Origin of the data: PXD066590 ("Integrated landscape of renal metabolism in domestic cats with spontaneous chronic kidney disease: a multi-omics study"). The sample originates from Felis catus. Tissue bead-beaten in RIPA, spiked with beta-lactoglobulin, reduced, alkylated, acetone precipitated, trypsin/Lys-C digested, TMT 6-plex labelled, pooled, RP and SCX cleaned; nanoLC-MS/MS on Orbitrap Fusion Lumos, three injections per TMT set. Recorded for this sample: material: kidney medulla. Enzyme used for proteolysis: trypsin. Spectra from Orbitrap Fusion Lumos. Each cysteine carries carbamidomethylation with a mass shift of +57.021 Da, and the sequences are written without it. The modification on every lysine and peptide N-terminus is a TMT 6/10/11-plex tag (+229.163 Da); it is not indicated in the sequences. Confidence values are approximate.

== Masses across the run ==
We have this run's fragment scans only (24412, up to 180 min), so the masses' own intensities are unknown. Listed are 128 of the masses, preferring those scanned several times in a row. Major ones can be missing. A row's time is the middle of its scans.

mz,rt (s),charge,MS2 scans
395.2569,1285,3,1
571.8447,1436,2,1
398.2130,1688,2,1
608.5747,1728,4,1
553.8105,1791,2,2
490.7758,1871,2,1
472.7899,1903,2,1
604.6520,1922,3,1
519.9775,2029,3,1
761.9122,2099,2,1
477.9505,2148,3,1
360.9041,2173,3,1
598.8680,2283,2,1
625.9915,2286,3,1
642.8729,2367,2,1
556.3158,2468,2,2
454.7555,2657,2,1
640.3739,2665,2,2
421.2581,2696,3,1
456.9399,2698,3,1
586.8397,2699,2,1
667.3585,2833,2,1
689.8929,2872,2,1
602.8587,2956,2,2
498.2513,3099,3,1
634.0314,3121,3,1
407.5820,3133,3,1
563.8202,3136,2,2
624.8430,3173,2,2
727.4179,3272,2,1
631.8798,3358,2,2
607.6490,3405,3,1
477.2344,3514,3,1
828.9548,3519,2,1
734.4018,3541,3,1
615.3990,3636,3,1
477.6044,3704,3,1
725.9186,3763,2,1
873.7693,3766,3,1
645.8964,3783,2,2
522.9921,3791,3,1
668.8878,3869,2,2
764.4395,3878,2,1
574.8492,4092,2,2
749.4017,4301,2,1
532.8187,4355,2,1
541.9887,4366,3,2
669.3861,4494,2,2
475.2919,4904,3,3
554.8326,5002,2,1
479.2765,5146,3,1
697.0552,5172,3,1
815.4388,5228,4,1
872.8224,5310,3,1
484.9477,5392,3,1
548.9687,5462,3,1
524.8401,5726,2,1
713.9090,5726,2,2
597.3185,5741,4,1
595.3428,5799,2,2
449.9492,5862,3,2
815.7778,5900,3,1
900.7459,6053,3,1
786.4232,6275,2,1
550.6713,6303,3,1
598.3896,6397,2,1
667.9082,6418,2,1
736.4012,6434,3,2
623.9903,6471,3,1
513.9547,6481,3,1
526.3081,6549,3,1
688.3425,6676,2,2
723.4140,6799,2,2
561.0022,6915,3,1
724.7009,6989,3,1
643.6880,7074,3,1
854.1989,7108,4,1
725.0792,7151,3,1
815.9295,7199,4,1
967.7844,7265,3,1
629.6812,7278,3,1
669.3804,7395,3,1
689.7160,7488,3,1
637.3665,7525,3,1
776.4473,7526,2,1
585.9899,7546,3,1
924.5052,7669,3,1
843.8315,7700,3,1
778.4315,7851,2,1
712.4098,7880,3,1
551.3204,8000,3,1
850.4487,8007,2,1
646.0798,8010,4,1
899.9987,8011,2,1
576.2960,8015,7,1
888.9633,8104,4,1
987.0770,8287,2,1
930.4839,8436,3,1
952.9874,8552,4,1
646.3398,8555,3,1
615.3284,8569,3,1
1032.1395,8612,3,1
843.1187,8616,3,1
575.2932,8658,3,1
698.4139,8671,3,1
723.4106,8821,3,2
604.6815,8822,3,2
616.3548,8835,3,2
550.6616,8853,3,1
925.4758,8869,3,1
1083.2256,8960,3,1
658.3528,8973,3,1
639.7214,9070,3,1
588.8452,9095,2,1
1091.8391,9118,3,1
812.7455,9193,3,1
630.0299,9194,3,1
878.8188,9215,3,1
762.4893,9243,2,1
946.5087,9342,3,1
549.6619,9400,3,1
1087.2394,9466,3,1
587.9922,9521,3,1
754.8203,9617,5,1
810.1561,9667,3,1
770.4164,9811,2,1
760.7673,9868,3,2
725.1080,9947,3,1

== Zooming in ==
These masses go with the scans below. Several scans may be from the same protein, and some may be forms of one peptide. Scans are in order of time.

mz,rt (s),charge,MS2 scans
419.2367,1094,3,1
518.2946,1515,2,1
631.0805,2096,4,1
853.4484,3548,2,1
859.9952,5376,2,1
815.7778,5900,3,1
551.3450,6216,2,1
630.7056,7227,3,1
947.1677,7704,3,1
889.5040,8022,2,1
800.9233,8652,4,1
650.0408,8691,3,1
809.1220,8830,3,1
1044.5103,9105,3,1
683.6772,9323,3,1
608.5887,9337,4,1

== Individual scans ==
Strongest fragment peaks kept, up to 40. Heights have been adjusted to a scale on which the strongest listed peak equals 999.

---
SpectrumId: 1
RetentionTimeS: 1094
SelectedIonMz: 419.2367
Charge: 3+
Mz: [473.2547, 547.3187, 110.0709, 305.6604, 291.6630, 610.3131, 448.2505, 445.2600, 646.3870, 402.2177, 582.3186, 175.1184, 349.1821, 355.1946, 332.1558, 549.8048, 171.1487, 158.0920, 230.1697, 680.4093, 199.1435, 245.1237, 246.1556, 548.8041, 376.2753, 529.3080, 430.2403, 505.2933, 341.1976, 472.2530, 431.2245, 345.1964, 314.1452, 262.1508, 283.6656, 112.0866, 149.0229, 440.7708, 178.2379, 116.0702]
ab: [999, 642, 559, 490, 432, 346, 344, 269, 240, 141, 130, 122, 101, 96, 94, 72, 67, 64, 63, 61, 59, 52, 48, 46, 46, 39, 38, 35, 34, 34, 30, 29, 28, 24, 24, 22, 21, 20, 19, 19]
Ranking:
1. DGAHVVVSSR | 0.99
Protein: Dehydrogenase/reductase SDR family member 4 (LOC101098145, A0ABI7ZW35)
Fragment annotation: 110.07 imm(H), 112.09 imm(R-NH3), 158.09 y1-NH3, 171.15 VV-CO internal, 175.12 y1, 199.14 VV internal, 230.17 intact tag, 245.12 y2-NH3, 262.15 y2, 305.66 b4++, 332.16 y3-NH3, 345.20 b1, 349.18 y3, 355.19 b5++, 402.22 b2, 430.24 y4-H2O, 431.22 y4-NH3, 445.26 a3, 448.25 y4, 473.25 b3, 529.31 y5-H2O, 547.32 y5, 582.32 a4, 610.31 b4, 646.39 y6

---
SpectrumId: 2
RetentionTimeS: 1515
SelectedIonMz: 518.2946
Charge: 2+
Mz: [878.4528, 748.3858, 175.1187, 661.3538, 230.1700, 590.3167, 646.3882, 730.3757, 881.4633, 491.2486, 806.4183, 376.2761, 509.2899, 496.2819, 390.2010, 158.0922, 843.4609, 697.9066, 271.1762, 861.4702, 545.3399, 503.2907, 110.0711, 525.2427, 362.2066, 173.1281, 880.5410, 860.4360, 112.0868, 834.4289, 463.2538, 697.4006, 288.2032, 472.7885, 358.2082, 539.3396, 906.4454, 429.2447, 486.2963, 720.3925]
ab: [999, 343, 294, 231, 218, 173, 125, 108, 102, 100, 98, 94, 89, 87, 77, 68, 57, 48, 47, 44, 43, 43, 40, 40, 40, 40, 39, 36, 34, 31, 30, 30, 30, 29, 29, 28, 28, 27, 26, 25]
Ranking:
1. LSCASIR | 0.45
Protein: Olfactory receptor (OR52E1, A0ABI7XBK7), if the peptide is right
Fragment annotation: 112.09 imm(R-NH3), 158.09 y1-NH3, 175.12 y1, 230.17 intact tag, 271.18 y2-NH3, 288.20 y2, 358.21 y3-NH3, 429.24 y4-NH3, 509.29 prec-H2O++, 590.32 b3, 661.35 b4, 720.39 a5, 730.38 b5-H2O, 748.39 b5, 843.46 b6-H2O, 861.47 b6

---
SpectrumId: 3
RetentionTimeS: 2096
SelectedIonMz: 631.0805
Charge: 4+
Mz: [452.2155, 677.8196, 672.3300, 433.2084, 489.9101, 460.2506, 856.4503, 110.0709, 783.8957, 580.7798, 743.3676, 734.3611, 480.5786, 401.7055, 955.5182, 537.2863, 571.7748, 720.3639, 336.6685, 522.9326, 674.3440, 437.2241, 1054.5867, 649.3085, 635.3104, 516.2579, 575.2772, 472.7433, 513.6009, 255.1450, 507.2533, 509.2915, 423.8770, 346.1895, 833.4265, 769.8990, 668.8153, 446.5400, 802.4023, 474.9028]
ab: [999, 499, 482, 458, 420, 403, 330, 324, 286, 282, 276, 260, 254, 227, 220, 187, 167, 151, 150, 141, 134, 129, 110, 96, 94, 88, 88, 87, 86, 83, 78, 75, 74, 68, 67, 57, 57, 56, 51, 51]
Ranking:
1. SGYHQAASEHGLVVIAPDTSPR | 0.99
Protein: S-formylglutathione hydrolase (ESD, A0ABI7ZFB1)
Fragment annotation: 110.07 imm(H), 255.15 y2-NH3, 336.67 y6++, 401.71 b5++, 433.21 b10+++, 437.22 b6++, 452.22 b11+++, 460.25 y4, 472.74 b7++, 489.91 b12+++, 507.25 b8-H2O++, 509.29 a3, 516.26 b8++, 522.93 b13+++, 537.29 b3, 571.77 b9-H2O++, 575.28 y5, 580.78 b9++, 649.31 b10++, 668.82 b11-H2O++, 672.33 y6, 674.34 b4, 677.82 b11++, 734.36 b12++, 743.37 y7, 783.90 b13++, 802.40 b5, 833.43 b14++, 856.45 y8, 955.52 y9, 1054.59 y10

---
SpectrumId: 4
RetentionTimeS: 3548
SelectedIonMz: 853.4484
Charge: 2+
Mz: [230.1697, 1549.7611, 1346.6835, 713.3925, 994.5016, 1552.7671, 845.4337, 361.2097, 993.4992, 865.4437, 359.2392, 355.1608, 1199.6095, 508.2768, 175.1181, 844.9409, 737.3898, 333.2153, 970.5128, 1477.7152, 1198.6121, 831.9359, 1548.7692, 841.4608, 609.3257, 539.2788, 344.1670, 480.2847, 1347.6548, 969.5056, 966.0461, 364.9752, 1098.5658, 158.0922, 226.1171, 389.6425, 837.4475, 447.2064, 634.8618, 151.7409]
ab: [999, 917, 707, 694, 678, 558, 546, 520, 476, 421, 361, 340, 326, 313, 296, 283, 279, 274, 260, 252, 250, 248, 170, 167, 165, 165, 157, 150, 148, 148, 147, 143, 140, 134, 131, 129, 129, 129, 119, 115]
Ranking:
1. MFTQQQPQELAR | 0.99
Protein: BTB domain-containing protein (KCTD12, A0ABI7WJX0)
Fragment annotation: 158.09 y1-NH3, 175.12 y1, 226.12 QP internal, 230.17 intact tag, 333.22 a1, 355.16 PQE internal, 359.24 y3, 361.21 b1, 480.28 a2, 508.28 b2, 539.28 PQELA internal, 609.33 b3, 713.39 y6, 737.39 b4, 837.45 a5, 841.46 y7, 844.94 prec-NH3++, 865.44 b5, 969.51 y8, 993.50 b6, 1198.61 y10, 1199.61 y10 isotope, 1347.65 b9

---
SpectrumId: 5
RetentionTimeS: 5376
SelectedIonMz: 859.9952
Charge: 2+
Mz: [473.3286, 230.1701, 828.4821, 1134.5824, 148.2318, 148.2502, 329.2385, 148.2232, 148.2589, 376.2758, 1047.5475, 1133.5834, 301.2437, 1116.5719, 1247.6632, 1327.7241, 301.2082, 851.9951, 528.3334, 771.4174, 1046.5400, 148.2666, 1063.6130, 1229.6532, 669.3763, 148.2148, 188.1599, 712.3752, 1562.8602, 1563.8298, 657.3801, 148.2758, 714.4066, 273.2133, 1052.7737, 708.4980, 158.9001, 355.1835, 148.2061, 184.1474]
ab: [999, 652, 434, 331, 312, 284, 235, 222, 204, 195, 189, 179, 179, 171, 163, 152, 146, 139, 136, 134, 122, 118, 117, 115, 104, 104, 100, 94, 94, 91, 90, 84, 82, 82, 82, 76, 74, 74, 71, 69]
Ranking:
1. ALNEGGFQSIPK | 0.99
Protein: Electron transfer flavoprotein-ubiquinone oxidoreductase (ETFDH, U5Q9M7)
Fragment annotation: 230.17 intact tag, 273.21 a1, 301.21 b1, 376.28 y1, 473.33 y2, 528.33 b3, 657.38 b4, 714.41 b5, 771.42 b6, 1046.54 b8, 1116.57 b9-NH3, 1133.58 b9, 1229.65 b10-NH3

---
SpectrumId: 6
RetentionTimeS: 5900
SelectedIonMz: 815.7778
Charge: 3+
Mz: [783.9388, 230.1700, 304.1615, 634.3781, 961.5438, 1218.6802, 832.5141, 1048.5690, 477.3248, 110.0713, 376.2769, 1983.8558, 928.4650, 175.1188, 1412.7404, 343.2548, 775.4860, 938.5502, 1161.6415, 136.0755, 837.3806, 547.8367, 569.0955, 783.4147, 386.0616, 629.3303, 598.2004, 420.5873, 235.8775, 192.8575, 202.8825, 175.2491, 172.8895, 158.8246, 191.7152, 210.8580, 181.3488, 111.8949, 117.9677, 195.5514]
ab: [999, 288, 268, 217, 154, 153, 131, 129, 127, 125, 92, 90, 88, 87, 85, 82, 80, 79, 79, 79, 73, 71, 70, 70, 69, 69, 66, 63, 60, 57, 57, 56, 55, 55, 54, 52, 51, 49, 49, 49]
Ranking:
1. FIGSPPGYIGHEEGGQLTK | 0.98
Protein: Caseinolytic mitochondrial matrix peptidase chaperone subunit B (CLPB, A0ABI7YJZ8)
Fragment annotation: 110.07 imm(H), 136.08 imm(Y), 230.17 intact tag, 376.28 y1, 477.32 y2, 634.38 b4, 775.49 y5, 832.51 y6, 928.47 b16++, 961.54 y7, 1048.57 b8, 1161.64 b9, 1218.68 b10

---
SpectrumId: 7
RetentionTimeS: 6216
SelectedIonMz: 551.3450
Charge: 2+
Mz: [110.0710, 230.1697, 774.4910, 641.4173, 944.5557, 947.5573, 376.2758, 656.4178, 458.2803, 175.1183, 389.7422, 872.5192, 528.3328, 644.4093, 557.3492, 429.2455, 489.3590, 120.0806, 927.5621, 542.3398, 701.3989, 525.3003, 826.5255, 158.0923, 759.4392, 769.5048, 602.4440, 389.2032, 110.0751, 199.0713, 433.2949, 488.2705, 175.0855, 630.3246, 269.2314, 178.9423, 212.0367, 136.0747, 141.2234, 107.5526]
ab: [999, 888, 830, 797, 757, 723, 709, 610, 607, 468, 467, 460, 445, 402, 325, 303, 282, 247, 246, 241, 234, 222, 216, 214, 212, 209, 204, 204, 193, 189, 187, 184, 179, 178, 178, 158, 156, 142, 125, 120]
Ranking:
1. LDVVLGTR | 0.99
Protein: Acetylserotonin O-methyltransferase like (ASMTL, A0ABI7VV65)
Fragment annotation: 158.09 y1-NH3, 175.12 y1, 230.17 intact tag, 429.25 y4-NH3, 458.28 b2, 542.34 prec-H2O++, 557.35 b3, 644.41 y6, 656.42 b4, 759.44 y7, 769.50 b5, 826.53 b6, 927.56 b7

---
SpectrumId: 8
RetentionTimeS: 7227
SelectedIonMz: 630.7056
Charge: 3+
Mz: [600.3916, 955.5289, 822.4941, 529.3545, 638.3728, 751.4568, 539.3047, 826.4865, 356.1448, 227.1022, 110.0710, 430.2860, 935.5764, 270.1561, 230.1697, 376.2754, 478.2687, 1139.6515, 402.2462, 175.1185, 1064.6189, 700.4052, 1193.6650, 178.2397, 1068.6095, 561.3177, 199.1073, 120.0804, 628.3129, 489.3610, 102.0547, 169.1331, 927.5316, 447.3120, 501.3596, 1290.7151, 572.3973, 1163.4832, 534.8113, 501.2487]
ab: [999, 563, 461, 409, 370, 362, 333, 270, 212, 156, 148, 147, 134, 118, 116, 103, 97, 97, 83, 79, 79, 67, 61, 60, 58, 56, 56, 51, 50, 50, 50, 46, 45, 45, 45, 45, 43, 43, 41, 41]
Ranking:
1. SLVAPEELALVHNLR | 0.99
Protein: Small ribosomal subunit protein mS29 (DAP3, A0ABI7WXA9)
Fragment annotation: 102.05 imm(E), 110.07 imm(H), 175.12 y1, 199.11 PE-CO internal, 227.10 PE internal, 230.17 intact tag, 270.16 y4++, 356.14 PEE internal, 402.25 y3, 430.29 b2, 501.36 a3, 529.35 b3, 539.30 y4, 572.40 a4, 600.39 b4, 638.37 y5, 751.46 y6, 822.49 y7, 826.49 b6, 927.53 a7, 935.58 y8, 955.53 b7, 1064.62 y9, 1068.61 b8, 1139.65 b9, 1193.67 y10, 1290.72 y11

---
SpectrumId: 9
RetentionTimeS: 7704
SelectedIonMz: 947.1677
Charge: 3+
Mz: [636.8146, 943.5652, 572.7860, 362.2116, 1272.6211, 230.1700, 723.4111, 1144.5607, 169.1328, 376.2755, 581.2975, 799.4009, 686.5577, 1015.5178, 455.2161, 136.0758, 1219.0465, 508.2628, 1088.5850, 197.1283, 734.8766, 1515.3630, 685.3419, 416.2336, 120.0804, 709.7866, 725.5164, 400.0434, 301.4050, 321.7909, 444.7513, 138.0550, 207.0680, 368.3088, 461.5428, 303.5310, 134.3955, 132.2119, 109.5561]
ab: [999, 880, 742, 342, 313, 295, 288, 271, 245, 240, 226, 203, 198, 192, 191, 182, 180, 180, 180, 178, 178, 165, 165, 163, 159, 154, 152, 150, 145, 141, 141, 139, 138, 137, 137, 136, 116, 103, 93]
Ranking:
1. VWAHYEEQPVEEVAPVLEEK | 0.90
Protein: Staphylococcal nuclease domain-containing protein (SND1, A0ABI7WSD9)
Fragment annotation: 136.08 imm(Y), 169.13 PV-CO internal, 197.13 PV internal, 230.17 intact tag, 362.21 b4++, 376.28 y1, 455.22 PVEE internal, 508.26 b6++, 572.79 b7++, 636.81 b8++, 685.34 b9++, 723.41 b4, 734.88 b10++, 799.40 b11++, 943.57 y6, 1015.52 b6, 1144.56 b7, 1272.62 b8

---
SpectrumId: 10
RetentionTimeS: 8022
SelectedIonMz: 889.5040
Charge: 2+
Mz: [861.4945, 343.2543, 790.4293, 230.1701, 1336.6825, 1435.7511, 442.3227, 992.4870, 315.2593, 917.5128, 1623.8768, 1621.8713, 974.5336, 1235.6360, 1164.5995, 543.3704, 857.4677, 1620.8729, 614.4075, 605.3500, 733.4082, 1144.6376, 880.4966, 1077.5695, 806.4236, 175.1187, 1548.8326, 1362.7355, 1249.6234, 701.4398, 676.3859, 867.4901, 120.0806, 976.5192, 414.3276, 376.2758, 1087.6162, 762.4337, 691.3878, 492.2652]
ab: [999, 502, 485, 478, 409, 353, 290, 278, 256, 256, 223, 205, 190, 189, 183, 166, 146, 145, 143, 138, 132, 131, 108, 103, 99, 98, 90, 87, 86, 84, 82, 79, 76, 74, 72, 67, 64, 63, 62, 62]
Ranking:
1. LVTASTDGIGFAIAGR | 0.99
Protein: Dehydrogenase/reductase SDR family member 4 (LOC101098145, A0ABI7ZW35)
Fragment annotation: 120.08 imm(F), 175.12 y1, 230.17 intact tag, 315.26 a1, 343.25 b1, 414.33 a2, 442.32 b2, 543.37 b3, 614.41 b4, 691.39 y7, 701.44 b5, 861.49 y9, 880.50 prec-H2O++, 917.51 b7, 974.53 b8, 976.52 y10, 1077.57 y11, 1087.62 b9, 1144.64 b10, 1164.60 y12, 1235.64 y13, 1336.68 y14, 1362.74 b12, 1435.75 y15

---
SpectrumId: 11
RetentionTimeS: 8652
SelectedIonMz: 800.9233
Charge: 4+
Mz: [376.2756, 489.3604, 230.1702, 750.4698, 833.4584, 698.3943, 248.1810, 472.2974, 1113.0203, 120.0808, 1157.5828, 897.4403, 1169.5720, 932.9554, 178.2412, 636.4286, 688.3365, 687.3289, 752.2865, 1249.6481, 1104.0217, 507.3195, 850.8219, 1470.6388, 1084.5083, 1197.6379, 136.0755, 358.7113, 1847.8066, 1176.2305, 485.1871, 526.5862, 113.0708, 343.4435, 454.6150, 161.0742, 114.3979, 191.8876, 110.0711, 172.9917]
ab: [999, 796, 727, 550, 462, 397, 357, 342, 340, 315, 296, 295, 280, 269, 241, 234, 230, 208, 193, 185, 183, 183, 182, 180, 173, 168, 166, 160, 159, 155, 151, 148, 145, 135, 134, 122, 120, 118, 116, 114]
Ranking:
1. IEPELDGSSPVTSHDASTN[Deamidated]GLINFIK | 0.85
Protein: Glucose-6-phosphate isomerase (GPI, A0ABI7XMM7)
Fragment annotation: 110.07 imm(H), 120.08 imm(F), 230.17 intact tag, 376.28 y1, 472.30 b2, 489.36 y2, 636.43 y3, 698.39 b4, 750.47 y4, 897.44 b15++, 932.96 b16++, 1084.51 b19++, 1104.02 b20-H2O++, 1113.02 b20++, 1157.58 b9, 1169.57 b21++

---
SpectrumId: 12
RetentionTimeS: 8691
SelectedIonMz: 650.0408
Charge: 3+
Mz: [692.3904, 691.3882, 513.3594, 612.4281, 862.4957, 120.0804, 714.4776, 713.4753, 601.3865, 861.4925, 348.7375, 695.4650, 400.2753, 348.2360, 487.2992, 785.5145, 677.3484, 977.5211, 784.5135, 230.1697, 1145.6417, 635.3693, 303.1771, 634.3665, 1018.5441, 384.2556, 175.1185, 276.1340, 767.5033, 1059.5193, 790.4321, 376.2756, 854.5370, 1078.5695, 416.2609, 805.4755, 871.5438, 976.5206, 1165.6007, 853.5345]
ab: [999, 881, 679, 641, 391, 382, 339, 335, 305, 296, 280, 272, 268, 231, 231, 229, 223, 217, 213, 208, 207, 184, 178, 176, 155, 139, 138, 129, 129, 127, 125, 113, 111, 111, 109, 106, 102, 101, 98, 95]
Compared with scan 10, the neutral mass is about 170.11 Da heavier. The peaks in common include scan 10's y1, y7, y9 and y10. Shifted by that mass: that scan's b1 to 513.36 (b3 here), b2 to 612.43 (b4 here), b3 to 713.48 (b5 here), b4 to 784.51 (b6 here), b5 to 871.54 (b7 here).
Ranking:
1. VALVTASTDGIGFAIAGR | 0.99
Protein: Dehydrogenase/reductase SDR family member 4 (LOC101098145, A0ABI7ZW35)
Fragment annotation: 120.08 imm(F), 175.12 y1, 230.17 intact tag, 276.13 GFA internal, 303.18 y3, 400.28 b2, 416.26 y4, 487.30 y5, 513.36 b3, 612.43 b4, 634.37 y6, 691.39 y7, 695.47 b5-H2O, 713.48 b5, 784.51 b6, 853.53 b7-H2O, 861.49 y9, 871.54 b7, 976.52 y10

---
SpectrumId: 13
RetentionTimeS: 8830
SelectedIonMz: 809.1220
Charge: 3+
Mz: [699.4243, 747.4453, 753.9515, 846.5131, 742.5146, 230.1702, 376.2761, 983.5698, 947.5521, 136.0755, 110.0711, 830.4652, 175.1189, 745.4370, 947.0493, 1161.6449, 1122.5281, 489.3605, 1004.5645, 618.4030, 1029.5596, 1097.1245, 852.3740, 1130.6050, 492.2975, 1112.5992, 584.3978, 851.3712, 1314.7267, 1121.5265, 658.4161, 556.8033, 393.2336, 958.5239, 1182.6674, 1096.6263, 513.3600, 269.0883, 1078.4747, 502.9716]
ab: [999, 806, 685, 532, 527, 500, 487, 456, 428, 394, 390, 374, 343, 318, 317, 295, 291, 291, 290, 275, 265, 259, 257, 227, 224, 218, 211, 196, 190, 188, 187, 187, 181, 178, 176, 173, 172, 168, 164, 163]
Ranking:
1. GILADMQATLAQHVEEIK | 0.99
Protein: Multimerin 2 (MMRN2, A0ABI7WMI4)
Fragment annotation: 110.07 imm(H), 230.17 intact tag, 376.28 y1, 489.36 y2, 513.36 b3, 584.40 b4, 618.40 y3, 699.42 b5, 747.45 y4, 830.47 b6, 846.51 y5, 958.52 b7, 983.57 y6, 1029.56 b8, 1112.60 b9-H2O, 1130.61 b9, 1182.67 y8, 1314.73 b11

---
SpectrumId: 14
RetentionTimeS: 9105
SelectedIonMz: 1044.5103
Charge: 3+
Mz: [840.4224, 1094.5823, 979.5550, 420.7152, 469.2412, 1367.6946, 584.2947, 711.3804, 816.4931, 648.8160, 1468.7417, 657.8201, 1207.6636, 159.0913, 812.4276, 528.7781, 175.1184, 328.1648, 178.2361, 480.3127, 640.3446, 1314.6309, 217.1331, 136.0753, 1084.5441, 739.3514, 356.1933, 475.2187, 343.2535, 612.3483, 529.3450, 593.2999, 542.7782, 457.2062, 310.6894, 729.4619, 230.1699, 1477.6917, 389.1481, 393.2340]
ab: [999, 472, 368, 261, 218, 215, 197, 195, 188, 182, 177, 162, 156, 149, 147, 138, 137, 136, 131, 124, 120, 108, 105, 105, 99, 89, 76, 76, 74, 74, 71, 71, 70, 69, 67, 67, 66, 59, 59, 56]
Ranking:
1. LHCAEPFTEYWTCIDYSSLQLLR | 0.99
Protein: NADH dehydrogenase [ubiquinone] 1 alpha subcomplex subunit 8 (NDUFA8, A0ABI7XNX2)
Fragment annotation: 136.08 imm(Y), 159.09 imm(W), 175.12 y1, 230.17 intact tag, 343.25 b1, 356.19 b4++, 389.15 CID internal, 420.72 b5++, 469.24 b6++, 475.22 EPFT internal, 480.31 b2, 529.35 y4, 542.78 b7++, 584.29 b8-H2O++, 593.30 b8++, 612.35 a3, 640.34 b3, 648.82 b9-H2O++, 657.82 b9++, 711.38 b4, 729.46 y6, 739.35 b10++, 812.43 a5, 816.49 y7, 840.42 b5, 979.56 y8, 1084.54 b7, 1094.58 y9, 1207.66 y10, 1314.63 b9, 1367.69 y11, 1468.74 y12, 1477.69 b10

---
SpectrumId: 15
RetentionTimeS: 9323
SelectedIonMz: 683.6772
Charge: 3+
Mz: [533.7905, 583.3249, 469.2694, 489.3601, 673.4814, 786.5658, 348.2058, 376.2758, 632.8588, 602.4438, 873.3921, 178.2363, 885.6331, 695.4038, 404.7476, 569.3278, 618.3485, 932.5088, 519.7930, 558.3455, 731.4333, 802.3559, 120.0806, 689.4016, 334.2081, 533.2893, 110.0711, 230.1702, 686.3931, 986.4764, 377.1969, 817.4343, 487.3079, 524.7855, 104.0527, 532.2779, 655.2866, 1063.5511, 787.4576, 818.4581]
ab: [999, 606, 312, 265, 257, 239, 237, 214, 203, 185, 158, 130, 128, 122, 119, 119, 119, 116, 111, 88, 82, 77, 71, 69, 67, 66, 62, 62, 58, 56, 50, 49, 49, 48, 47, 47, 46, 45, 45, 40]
Ranking:
1. TVGMLSNMIAFYDMAR | 0.99
Protein: V-type proton ATPase catalytic subunit A (ATP6V1A, A0ABI7XGE4)
Fragment annotation: 104.05 imm(M), 120.08 imm(F), 230.17 intact tag, 377.20 y3, 487.31 b3, 618.35 b4, 655.29 y5, 731.43 b5, 802.36 y6, 818.46 b6, 873.39 y7, 932.51 b7, 986.48 y8, 1063.55 b8
Probable second peptide in the scan: ALSGHLEEVVLALLK/3 at m/z 684.09, with 376.28 y1, 489.36 y2, 558.35 b4, 602.44 y3, 673.48 y4, 695.40 b5, 786.57 y5, 885.63 y6

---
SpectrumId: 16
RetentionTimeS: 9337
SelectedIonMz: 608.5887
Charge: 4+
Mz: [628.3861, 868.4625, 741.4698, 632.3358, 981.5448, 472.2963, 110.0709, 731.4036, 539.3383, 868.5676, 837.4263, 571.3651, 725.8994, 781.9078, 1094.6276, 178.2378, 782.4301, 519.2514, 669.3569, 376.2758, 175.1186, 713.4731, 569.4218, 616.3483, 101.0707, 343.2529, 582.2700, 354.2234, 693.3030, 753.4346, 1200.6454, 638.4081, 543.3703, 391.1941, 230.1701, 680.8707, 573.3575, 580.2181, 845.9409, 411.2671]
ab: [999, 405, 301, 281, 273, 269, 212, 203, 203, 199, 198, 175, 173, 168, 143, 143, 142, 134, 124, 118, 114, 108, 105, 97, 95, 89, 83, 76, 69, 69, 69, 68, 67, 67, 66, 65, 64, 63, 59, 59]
Ranking:
1. LEVGIQAMEHLIHVLQTDR | 0.99
Protein: General vesicular transport factor p115 (USO1, A0ABI7X9N0)
Fragment annotation: 101.07 imm(Q), 110.07 imm(H), 175.12 y1, 230.17 intact tag, 343.25 b1, 391.19 y3, 472.30 b2, 519.25 y4, 543.37 a3, 571.37 b3, 616.35 y10++, 628.39 b4, 632.34 y5, 669.36 b10++, 680.87 y11++, 713.47 a5, 725.90 b11++, 731.40 y6, 741.47 b5, 781.91 y13++, 837.43 y14-NH3++, 845.94 y14++, 868.46 y7, 981.54 y8, 1094.63 y9, 1200.65 b9

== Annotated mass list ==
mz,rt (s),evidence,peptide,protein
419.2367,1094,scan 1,DGAHVVVSSR,Dehydrogenase/reductase SDR family member 4 (A0ABI7ZW35)
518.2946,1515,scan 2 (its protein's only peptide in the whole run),LSCASIR (only a guess),"OR52E1, if the peptide is right (rests on one peptide)"
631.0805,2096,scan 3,SGYHQAASEHGLVVIAPDTSPR,ESD
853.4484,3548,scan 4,MFTQQQPQELAR,KCTD12
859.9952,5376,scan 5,ALNEGGFQSIPK,ETFDH
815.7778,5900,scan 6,FIGSPPGYIGHEEGGQLTK,CLPB
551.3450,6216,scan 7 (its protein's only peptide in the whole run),LDVVLGTR,ASMTL (rests on one peptide)
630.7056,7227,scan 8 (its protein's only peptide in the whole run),SLVAPEELALVHNLR,DAP3 (rests on one peptide)
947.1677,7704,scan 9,VWAHYEEQPVEEVAPVLEEK,SND1
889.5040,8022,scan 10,LVTASTDGIGFAIAGR,Dehydrogenase/reductase SDR family member 4 (A0ABI7ZW35)
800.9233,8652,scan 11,IEPELDGSSPVTSHDASTN[Deamidated]GLINFIK,GPI
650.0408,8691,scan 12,VALVTASTDGIGFAIAGR,Dehydrogenase/reductase SDR family member 4 (A0ABI7ZW35)
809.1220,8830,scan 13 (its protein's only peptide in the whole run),GILADMQATLAQHVEEIK,MMRN2 (rests on one peptide)
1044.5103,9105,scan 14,LHCAEPFTEYWTCIDYSSLQLLR,NDUFA8
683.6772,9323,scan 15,TVGMLSNMIAFYDMAR,ATP6V1A
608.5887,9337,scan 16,LEVGIQAMEHLIHVLQTDR,USO1

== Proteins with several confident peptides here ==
- Scans 1, 10 and 12: 3 peptides of Dehydrogenase/reductase SDR family member 4 (LOC101098145, A0ABI7ZW35). These scans cover residues 35-52 and 56-65 of its 307 residues.